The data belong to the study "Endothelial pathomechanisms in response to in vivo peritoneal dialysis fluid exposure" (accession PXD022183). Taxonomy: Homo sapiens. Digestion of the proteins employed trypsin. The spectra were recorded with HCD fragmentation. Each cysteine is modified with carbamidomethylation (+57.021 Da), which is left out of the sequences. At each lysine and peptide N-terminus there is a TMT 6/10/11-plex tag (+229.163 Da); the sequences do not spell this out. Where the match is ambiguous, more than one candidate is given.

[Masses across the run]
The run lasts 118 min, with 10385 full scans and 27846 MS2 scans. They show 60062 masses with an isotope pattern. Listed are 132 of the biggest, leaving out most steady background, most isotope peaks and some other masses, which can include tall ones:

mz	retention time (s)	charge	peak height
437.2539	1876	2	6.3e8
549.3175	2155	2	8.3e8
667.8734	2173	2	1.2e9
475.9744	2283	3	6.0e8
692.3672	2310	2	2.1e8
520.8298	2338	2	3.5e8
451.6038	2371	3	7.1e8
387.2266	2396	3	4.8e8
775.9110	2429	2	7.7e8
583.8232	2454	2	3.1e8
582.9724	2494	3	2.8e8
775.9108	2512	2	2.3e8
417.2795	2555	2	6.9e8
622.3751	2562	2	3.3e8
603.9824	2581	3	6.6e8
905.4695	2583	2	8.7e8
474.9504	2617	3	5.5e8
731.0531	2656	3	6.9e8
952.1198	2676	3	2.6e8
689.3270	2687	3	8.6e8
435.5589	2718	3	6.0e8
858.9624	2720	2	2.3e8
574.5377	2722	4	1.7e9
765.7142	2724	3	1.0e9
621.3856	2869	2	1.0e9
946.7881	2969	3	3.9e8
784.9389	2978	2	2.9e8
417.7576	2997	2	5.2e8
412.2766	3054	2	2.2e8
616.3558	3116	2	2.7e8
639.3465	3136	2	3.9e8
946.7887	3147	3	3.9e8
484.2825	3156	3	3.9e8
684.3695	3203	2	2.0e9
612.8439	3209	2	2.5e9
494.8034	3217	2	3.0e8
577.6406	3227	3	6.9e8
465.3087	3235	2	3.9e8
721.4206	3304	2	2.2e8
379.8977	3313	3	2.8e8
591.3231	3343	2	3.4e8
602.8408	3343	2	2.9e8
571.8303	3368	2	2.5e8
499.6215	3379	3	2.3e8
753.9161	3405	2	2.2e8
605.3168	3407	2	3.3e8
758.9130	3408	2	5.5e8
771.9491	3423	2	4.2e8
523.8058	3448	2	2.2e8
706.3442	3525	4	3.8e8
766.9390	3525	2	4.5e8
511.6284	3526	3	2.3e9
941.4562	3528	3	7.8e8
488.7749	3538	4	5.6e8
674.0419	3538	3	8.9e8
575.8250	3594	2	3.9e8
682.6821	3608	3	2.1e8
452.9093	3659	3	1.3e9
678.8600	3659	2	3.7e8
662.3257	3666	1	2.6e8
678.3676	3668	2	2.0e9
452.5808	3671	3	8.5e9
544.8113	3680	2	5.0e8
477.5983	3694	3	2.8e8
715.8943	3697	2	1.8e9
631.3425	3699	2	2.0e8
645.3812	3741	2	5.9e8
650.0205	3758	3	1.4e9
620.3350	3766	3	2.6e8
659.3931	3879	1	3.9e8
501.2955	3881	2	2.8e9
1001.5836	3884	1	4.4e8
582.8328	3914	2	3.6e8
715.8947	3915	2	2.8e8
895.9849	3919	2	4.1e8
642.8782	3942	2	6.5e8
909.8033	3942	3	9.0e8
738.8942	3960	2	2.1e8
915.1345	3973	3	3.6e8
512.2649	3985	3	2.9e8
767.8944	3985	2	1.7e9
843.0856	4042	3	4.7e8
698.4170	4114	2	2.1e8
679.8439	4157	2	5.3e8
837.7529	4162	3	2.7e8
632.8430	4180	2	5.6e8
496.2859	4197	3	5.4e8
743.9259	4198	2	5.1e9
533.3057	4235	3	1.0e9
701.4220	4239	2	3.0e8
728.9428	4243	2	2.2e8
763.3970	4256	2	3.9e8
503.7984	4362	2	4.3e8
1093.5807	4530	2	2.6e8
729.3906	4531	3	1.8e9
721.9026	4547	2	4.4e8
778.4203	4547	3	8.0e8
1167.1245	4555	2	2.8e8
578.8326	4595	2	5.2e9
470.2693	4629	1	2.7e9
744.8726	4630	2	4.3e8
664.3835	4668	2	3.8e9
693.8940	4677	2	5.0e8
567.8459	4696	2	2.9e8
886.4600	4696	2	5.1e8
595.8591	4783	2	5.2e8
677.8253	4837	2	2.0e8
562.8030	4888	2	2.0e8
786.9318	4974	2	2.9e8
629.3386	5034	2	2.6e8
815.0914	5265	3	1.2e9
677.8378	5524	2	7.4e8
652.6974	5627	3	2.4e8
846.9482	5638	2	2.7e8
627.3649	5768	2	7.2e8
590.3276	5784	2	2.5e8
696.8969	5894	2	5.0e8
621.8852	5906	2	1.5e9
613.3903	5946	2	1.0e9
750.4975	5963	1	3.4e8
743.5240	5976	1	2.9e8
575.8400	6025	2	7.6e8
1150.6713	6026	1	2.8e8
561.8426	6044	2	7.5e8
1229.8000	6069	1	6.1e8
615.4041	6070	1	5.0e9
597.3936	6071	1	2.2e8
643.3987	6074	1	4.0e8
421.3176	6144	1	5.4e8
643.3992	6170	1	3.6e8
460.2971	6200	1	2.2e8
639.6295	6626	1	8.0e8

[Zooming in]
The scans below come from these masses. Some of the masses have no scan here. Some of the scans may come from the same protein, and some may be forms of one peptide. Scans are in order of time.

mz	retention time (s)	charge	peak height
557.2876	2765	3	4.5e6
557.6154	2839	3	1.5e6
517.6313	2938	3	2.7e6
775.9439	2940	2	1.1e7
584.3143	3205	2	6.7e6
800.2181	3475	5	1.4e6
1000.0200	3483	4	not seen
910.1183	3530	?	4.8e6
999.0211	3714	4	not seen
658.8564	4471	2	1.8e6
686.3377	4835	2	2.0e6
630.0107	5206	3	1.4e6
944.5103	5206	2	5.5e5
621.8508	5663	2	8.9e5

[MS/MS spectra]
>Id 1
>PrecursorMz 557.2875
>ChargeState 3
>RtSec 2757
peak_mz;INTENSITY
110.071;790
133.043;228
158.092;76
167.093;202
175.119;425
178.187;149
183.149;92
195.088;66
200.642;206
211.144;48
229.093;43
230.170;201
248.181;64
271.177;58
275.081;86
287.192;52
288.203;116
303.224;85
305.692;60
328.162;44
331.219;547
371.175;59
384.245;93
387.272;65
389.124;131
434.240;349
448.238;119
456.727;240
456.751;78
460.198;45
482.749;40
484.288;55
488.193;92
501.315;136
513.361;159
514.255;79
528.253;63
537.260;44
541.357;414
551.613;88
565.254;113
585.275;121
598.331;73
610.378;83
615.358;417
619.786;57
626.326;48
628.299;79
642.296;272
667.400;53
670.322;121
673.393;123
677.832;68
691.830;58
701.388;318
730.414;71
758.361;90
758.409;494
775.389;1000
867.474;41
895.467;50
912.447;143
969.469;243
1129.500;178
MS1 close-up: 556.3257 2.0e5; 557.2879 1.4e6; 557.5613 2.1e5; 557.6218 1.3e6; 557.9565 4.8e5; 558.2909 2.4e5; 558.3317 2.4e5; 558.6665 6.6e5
Match: TPLCGHCNNVIR
Confidence: high
Protein: LIM domain-binding protein 3 (LDB3, O75112)
Peak identities:
110.071	immonium H
133.043	immonium C(cam)
158.092	y1-NH3
167.093	internal-GH-CO
175.119	y1
183.149	internal-PL-CO
195.088	internal-GH
211.144	internal-PL
229.093	internal-NN
230.170	whole tag
271.177	y2-NH3
275.081	internal-CN
288.203	y2
303.224	a1
328.162	internal-NNV
331.219	b1
371.175	internal-PLC
387.272	y3
389.124	internal-CNN
448.238	b6 2+
456.727	y7 2+
484.288	y4-NH3
488.193	internal-CNNV
501.315	y4
513.361	a3
528.253	b7 2+
541.357	b3
551.613	precursor-NH3 3+
565.254	y9 2+
585.275	b8 2+
598.331	y5-NH3
615.358	y5
642.296	b9 2+
670.322	y11 2+
673.393	a4
691.830	b10 2+
701.388	b4
730.414	a5
758.361	y6-NH3
758.409	b5
775.389	y6
867.474	a6
895.467	b6
912.447	y7
969.469	y8
1129.500	y9

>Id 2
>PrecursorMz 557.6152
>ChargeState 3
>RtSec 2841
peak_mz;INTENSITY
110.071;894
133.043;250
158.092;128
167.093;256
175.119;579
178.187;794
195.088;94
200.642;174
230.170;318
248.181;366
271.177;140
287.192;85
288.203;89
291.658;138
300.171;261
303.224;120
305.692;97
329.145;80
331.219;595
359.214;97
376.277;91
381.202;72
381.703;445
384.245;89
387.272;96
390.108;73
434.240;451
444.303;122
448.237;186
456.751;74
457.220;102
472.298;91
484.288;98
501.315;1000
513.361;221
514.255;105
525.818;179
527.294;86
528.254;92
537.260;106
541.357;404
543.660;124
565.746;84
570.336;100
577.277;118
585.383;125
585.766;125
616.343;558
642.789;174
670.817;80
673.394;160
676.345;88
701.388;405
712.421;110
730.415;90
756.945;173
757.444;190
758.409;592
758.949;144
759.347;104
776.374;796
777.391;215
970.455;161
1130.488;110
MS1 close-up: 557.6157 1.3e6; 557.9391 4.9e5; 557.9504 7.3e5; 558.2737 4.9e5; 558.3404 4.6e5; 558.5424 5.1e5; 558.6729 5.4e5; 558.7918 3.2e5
Against scan 1, this peptide measures about 0.98 Da heavier. Shared peaks include scan 1's b4, b5, b6 2+, b7 2+, y1, y2, y3 and y4. Shifted by that mass, divided by the ion's charge: scan 1's b8 2+ to 585.766, b9 2+ to 642.789, y5 to 616.343, y6 to 776.374, y7 2+ to 457.220.
Match: TPLCGHCN[+0.9840]NVIR
Confidence: high
Protein: LIM domain-binding protein 3 (LDB3, O75112)
Peak identities:
110.071	immonium H
133.043	immonium C(cam)
158.092	y1-NH3
167.093	internal-GH-CO
175.119	y1
195.088	internal-GH
230.170	whole tag
271.177	y2-NH3
288.203	y2
303.224	a1
329.145	internal-N[+0.9840]NV
331.219	b1
387.272	y3
390.108	internal-CN[+0.9840]N
448.237	b6 2+
457.220	y7 2+
484.288	y4-NH3
501.315	y4
513.361	a3
528.254	b7 2+
541.357	b3
565.746	y9 2+
585.766	b8 2+
616.343	y5
642.789	b9 2+
670.817	y11 2+
673.394	a4
701.388	b4
730.415	a5
758.409	b5
759.347	y6-NH3
776.374	y6
970.455	y8
1130.488	y9

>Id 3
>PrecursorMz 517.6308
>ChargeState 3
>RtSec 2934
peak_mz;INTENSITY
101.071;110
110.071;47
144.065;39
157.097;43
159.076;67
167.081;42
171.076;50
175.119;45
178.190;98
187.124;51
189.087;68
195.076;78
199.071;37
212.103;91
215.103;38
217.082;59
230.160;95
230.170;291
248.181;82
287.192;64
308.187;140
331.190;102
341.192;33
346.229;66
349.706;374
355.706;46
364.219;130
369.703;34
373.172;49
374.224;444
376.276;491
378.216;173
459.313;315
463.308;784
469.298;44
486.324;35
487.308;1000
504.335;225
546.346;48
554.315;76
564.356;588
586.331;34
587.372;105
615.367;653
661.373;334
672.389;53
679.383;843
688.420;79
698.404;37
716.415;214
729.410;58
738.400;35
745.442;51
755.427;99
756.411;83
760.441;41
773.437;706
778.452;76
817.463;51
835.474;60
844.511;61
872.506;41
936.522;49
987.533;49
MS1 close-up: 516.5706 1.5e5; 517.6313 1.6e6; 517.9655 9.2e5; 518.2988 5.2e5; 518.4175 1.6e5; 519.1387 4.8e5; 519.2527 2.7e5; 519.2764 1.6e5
Match: GSIQTGVDTSK
Confidence: high
Protein: Perilipin-4 (PLIN4, Q96Q06)
Peak identities:
101.071	immonium Q
157.097	internal-GV
159.076	internal-TG
171.076	internal-TS-H2O
189.087	internal-TS
199.071	internal-DT-H2O
215.103	internal-VD
217.082	internal-DT
230.170	whole tag
287.192	b1
331.190	y4-H2O 2+
346.229	a2
373.172	internal-TGVD
374.224	b2
376.276	y1
459.313	a3
463.308	y2
469.298	b3-H2O
487.308	b3
546.346	y3-H2O
564.356	y3
587.372	a4
615.367	b4
661.373	y4-H2O
679.383	y4
688.420	a5
698.404	b5-H2O
716.415	b5
745.442	a6
755.427	b6-H2O
756.411	b6-NH3
760.441	y5-H2O
773.437	b6
778.452	y5
817.463	y6-H2O
835.474	y6
844.511	a7
872.506	b7
936.522	y7
987.533	b8

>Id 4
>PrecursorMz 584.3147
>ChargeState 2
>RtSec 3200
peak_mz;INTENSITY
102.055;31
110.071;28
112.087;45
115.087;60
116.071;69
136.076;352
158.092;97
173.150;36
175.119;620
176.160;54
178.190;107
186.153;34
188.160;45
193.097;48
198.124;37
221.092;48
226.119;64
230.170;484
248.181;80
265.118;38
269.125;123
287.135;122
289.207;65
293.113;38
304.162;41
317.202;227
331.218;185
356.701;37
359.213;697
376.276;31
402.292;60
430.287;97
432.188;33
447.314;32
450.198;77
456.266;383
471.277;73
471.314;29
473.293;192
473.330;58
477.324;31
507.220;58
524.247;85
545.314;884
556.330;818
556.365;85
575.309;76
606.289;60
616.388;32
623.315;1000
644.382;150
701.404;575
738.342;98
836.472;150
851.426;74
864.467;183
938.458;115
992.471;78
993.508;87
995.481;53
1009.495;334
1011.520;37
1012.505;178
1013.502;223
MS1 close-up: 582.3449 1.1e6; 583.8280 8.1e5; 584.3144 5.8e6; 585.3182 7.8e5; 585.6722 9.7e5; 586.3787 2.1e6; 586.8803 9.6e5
Match: SIDVGYER
Confidence: high
Protein: Actin-related protein 3 (ACTR3, P61158)
Peak identities:
102.055	immonium E
112.087	immonium R-NH3
136.076	immonium Y
158.092	y1-NH3
175.119	y1
193.097	internal-GY-CO
221.092	internal-GY
230.170	whole tag
265.118	internal-YE-CO
287.135	y2-NH3
289.207	a1
293.113	internal-YE
304.162	y2
317.202	b1
402.292	a2
430.287	b2
450.198	y3-NH3
507.220	y4-NH3
524.247	y4
545.314	b3
575.309	precursor-H2O 2+
606.289	y5-NH3
616.388	a4
623.315	y5
644.382	b4
701.404	b5
738.342	y6
836.472	a6
851.426	y7
864.467	b6
993.508	b7

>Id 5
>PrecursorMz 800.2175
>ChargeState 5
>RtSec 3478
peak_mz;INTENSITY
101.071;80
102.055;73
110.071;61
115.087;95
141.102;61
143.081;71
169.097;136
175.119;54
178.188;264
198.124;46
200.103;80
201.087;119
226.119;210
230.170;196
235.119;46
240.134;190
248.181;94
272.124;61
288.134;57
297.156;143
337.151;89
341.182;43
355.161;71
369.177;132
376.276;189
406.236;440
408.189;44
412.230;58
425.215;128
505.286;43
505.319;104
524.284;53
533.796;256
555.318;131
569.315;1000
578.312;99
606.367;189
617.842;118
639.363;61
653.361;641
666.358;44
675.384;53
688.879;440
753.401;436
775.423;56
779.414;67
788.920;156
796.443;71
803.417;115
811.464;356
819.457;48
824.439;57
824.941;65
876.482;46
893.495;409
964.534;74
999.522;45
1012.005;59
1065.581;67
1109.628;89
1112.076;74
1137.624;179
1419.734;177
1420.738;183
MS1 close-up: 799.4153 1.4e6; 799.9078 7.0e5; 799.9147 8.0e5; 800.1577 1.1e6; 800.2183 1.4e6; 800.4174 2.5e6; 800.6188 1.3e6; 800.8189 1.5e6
Match: ARPAADPTGAPAAEAAQPQAQVAAHPEQTAPW[+3.9949]TEK
Confidence: fairly high
Protein: Perilipin-4 (PLIN4, Q96Q06)
Peak identities:
101.071	immonium Q
102.055	immonium E
110.071	immonium H
115.087	internal-AA-CO
141.102	internal-PA-CO
143.081	internal-AA
169.097	internal-PA
198.124	internal-QP-CO
200.103	internal-AQ
201.087	internal-AE
226.119	internal-QP
230.170	whole tag
235.119	internal-HP
240.134	internal-PAA
272.124	internal-AAE
288.134	internal-PW[+3.9949]
297.156	internal-AQP
337.151	internal-PEQ-H2O
355.161	internal-PEQ
369.177	internal-PAAE
376.276	y1
406.236	b6 2+
425.215	internal-AQPQ
505.286	b8 2+
505.319	y2
524.284	y7-H2O 2+
533.796	b9 2+
569.315	b10 2+
606.367	y3
617.842	b11 2+
653.361	b12 2+
688.879	b13 2+
753.401	b14 2+
779.414	y4-NH3
788.920	b15 2+
796.443	y4
811.464	b6
824.439	b16 2+
824.941	b16 2+ 13C
893.495	y5
964.534	y6
1065.581	y7
1109.628	a10
1137.624	b10
1419.734	y10
1420.738	y10 13C

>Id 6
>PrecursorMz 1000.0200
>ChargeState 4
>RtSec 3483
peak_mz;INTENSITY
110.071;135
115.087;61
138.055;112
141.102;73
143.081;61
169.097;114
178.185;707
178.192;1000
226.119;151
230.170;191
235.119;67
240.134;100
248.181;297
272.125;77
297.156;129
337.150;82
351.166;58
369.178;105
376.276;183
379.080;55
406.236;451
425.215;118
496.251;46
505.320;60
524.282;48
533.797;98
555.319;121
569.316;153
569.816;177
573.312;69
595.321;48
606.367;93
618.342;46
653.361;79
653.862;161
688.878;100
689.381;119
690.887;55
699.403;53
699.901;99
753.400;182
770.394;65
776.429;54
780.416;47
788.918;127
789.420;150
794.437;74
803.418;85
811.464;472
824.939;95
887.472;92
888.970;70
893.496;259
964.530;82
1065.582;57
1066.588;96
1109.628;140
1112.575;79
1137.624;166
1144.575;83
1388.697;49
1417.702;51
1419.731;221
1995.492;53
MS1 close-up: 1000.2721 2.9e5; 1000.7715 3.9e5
Match: ARPAADPTGAPAAEAAQPQAQVAAHPEQTAPW[+3.9949]TEK
Confidence: low
Protein: Perilipin-4 (PLIN4, Q96Q06), if the peptide is right
Peak identities:
110.071	immonium H
226.119	internal-GAP
230.170	whole tag
240.134	internal-PAA
272.125	internal-AAE
297.156	internal-AQP
369.178	internal-PAAE
376.276	y1
406.236	b6 2+
425.215	internal-AQPQ
505.320	y2
524.282	internal-PQAQV
533.797	b9 2+
569.316	b10 2+
569.816	b10 2+ 13C
595.321	internal-PQAQVA
606.367	y3
653.361	b12 2+
688.878	b13 2+
689.381	b13 2+ 13C
753.400	b14 2+
770.394	y11-NH3 2+
788.918	b15 2+
789.420	b15 2+ 13C
794.437	b6-NH3
811.464	b6
893.496	y5
964.530	y6
1065.582	y7
1066.588	b9
1109.628	a10
1137.624	b10
1419.731	y10

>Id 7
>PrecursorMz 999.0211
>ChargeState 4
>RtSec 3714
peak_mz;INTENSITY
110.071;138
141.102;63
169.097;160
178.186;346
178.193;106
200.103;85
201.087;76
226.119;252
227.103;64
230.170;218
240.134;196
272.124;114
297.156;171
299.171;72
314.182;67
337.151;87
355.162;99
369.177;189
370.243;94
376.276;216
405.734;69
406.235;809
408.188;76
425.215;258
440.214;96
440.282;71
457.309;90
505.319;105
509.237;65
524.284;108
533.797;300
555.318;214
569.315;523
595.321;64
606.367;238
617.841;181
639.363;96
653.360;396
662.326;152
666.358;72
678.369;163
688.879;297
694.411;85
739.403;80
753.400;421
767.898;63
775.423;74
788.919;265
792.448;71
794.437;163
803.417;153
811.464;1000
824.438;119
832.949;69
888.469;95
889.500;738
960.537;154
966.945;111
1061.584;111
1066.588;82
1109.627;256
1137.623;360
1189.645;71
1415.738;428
Against scan 5, this peptide measures about 4.00 Da lighter. Recurring here: scan 5's b12 2+, b13 2+, b14 2+, b15 2+, b16 2+, y1, y2 and y3. Moved by the same mass: scan 5's y4 to 792.448, y5 to 889.500, y6 to 960.537, y7 to 1061.584, y10 to 1415.738.
Match: ARPAADPTGAPAAEAAQPQAQVAAHPEQTAPWTEK
Confidence: high
Protein: Perilipin-4 (PLIN4, Q96Q06)
Peak identities:
110.071	immonium H
141.102	internal-PA-CO
169.097	internal-PA
200.103	internal-AQ
201.087	internal-AE
226.119	internal-QP
227.103	internal-PE
230.170	whole tag
240.134	internal-PAA
272.124	internal-AAE
297.156	internal-AQP
299.171	internal-AQV
337.151	internal-PEQ-H2O
355.162	internal-PEQ
369.177	internal-PAAE
376.276	y1
406.235	b6 2+
425.215	internal-AQPQ
440.214	internal-PAAEA
440.282	b2-NH3
457.309	b2
505.319	y2
524.284	internal-PQAQV
533.797	b9 2+
569.315	b10 2+
595.321	y8 2+
606.367	y3
617.841	b11 2+
653.360	b12 2+
688.879	b13 2+
753.400	b14 2+
767.898	y11-H2O 2+
775.423	y4-NH3
788.919	b15 2+
792.448	y4
794.437	b6-NH3
803.417	y12-H2O 2+
811.464	b6
824.438	b16 2+
888.469	b17 2+
889.500	y5
960.537	y6
1061.584	y7
1066.588	b9
1109.627	a10
1137.623	b10
1189.645	y8
1415.738	y10

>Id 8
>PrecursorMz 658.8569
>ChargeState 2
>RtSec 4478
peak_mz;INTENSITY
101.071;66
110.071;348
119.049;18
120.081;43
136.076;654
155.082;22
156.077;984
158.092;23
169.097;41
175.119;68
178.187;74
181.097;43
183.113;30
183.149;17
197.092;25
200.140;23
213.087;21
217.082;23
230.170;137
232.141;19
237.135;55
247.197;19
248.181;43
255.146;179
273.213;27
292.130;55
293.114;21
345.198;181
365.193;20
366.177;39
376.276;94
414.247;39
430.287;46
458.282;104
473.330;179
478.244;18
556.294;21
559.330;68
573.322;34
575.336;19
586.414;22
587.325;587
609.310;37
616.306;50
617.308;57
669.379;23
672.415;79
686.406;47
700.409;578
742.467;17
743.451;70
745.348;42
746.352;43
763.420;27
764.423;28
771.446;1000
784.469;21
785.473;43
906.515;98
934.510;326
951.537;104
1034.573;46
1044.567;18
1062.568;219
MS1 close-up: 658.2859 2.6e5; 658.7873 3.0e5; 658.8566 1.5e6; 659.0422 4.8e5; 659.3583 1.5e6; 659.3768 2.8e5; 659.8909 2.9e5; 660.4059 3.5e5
Match: DLELAYQVH
Confidence: high
Protein: Small ribosomal subunit protein mS39 (PTCD3, Q96EY7)
Peak identities:
101.071	immonium Q
110.071	immonium H
136.076	immonium Y
156.077	y1
230.170	whole tag
237.135	y2-H2O
255.146	y2
292.130	internal-YQ
345.198	b1
365.193	y3-H2O
366.177	y3-NH3
430.287	a2
458.282	b2
478.244	y8-NH3 2+
559.330	a3
587.325	b3
617.308	y5
672.415	a4
700.409	b4
743.451	a5
771.446	b5
906.515	a6
934.510	b6
1034.573	a7
1044.567	b7-H2O
1062.568	b7

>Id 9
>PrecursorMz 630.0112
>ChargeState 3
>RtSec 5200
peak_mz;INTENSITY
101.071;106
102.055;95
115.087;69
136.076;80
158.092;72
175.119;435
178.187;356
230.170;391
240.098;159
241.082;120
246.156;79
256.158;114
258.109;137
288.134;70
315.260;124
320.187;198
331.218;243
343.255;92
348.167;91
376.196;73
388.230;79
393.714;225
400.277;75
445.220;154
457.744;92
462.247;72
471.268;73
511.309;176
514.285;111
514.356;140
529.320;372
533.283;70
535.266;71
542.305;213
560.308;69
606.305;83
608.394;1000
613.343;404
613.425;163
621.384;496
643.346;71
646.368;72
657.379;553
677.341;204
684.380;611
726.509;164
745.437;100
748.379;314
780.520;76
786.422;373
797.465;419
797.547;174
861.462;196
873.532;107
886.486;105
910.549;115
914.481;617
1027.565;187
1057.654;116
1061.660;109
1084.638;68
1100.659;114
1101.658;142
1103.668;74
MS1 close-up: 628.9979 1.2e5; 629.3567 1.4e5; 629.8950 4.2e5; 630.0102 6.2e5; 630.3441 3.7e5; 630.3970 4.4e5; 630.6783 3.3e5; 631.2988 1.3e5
Match: TPTQEQLLAAAM[+15.9949]AAAR
Confidence: high
Protein: Adipocyte enhancer-binding protein 1 (AEBP1, Q8IUX7)
Peak identities:
101.071	immonium Q
102.055	immonium E
158.092	y1-NH3
175.119	y1
230.170	whole tag
246.156	y2
331.218	b1
388.230	y4
400.277	a2
471.268	y5-CH4SO
511.309	b3-H2O
529.320	b3
535.266	y5
542.305	y6-CH4SO
606.305	y6
613.343	y7-CH4SO
657.379	b4
677.341	y7
684.380	y8-CH4SO
748.379	y8
786.422	b5
797.465	y9-CH4SO
861.462	y9
886.486	a6
910.549	y10-CH4SO
914.481	b6
1027.565	b7

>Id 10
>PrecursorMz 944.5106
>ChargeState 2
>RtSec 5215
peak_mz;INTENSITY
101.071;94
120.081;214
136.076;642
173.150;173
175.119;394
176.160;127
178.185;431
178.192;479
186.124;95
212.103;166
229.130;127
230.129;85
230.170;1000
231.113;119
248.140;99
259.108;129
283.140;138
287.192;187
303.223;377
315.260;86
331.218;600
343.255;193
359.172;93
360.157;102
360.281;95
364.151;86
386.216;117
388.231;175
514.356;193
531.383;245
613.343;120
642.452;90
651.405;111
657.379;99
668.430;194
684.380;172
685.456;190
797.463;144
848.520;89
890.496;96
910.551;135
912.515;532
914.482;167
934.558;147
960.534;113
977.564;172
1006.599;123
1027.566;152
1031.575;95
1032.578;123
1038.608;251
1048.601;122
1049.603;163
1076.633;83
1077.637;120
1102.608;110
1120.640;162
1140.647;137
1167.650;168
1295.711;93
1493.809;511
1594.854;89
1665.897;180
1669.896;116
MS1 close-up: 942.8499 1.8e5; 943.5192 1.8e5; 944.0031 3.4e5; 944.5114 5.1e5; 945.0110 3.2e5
The same neutral mass as scan 9, in a different charge state and at about the same time. The peaks in common include that scan's b1, b4, b6, b7, y1 and y4.
Match: TPTQEQLLAAAM[+15.9949]AAAR
Confidence: high
Protein: Adipocyte enhancer-binding protein 1 (AEBP1, Q8IUX7)
Peak identities:
101.071	immonium Q
175.119	y1
229.130	y2-NH3
230.170	whole tag
303.223	a1
331.218	b1
388.231	y4
613.343	y7-CH4SO
657.379	b4
684.380	y8-CH4SO
797.463	y9-CH4SO
910.551	y10-CH4SO
912.515	precursor-CH4SO 2+
914.482	b6
1027.566	b7
1038.608	y11-CH4SO
1102.608	y11
1140.647	b8
1167.650	y12-CH4SO
1295.711	y13-CH4SO
1493.809	y15-CH4SO

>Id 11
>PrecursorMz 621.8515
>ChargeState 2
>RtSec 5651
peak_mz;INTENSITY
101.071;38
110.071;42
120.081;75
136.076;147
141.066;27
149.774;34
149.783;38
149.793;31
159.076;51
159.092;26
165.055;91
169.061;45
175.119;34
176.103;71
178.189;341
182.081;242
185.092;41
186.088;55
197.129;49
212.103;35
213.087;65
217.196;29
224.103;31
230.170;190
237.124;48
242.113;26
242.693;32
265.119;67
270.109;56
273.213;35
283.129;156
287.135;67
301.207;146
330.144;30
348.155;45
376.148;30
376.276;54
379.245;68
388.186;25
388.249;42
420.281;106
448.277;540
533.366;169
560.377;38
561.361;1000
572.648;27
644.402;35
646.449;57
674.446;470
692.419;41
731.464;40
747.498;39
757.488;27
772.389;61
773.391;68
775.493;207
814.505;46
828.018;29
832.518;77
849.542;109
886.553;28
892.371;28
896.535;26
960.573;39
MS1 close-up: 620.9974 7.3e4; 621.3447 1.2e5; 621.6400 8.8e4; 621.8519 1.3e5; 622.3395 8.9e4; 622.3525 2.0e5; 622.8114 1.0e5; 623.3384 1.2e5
Match: AFIITGQTY
Confidence: high
Protein: Adenylosuccinate lyase (ADSL, P30566)
Peak identities:
101.071	immonium Q
120.081	immonium F
136.076	immonium Y
141.066	internal-TG-H2O
159.076	internal-TG
182.081	y1
186.088	internal-GQ
230.170	whole tag
265.119	y2-H2O
273.213	a1
283.129	y2
287.135	internal-TGQ
301.207	b1
388.186	internal-TGQT
420.281	a2
448.277	b2
533.366	a3
561.361	b3
646.449	a4
674.446	b4
747.498	a5
757.488	b5-H2O
775.493	b5
814.505	b6-H2O
832.518	b6
960.573	b7

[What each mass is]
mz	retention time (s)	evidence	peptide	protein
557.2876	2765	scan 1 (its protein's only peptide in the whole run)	TPLCGHCNNVIR	LDB3 (rests on one peptide)
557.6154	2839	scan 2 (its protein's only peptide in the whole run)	TPLCGHCN[+0.9840]NVIR	LDB3 (rests on one peptide)
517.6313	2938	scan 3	GSIQTGVDTSK	PLIN4
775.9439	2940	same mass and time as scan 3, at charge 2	GSIQTGVDTSK	PLIN4
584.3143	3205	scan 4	SIDVGYER	ACTR3
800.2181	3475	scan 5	ARPAADPTGAPAAEAAQPQAQVAAHPEQTAPW[+3.9949]TEK	PLIN4
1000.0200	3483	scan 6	ARPAADPTGAPAAEAAQPQAQVAAHPEQTAPW[+3.9949]TEK (only a guess)	PLIN4, if the peptide is right
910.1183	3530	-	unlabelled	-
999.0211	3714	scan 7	ARPAADPTGAPAAEAAQPQAQVAAHPEQTAPWTEK	PLIN4
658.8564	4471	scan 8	DLELAYQVH	PTCD3
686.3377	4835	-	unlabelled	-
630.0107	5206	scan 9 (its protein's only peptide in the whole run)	TPTQEQLLAAAM[+15.9949]AAAR	AEBP1 (rests on one peptide)
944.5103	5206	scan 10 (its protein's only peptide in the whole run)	TPTQEQLLAAAM[+15.9949]AAAR	AEBP1 (rests on one peptide)
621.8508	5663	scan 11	AFIITGQTY	ADSL

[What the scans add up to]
- Scans 3, 5 and 7: 2 peptides of Perilipin-4 (PLIN4, Q96Q06). These scans cover residues 45-79 and 251-261 of its 1371 residues. Scan 6 may belong here too.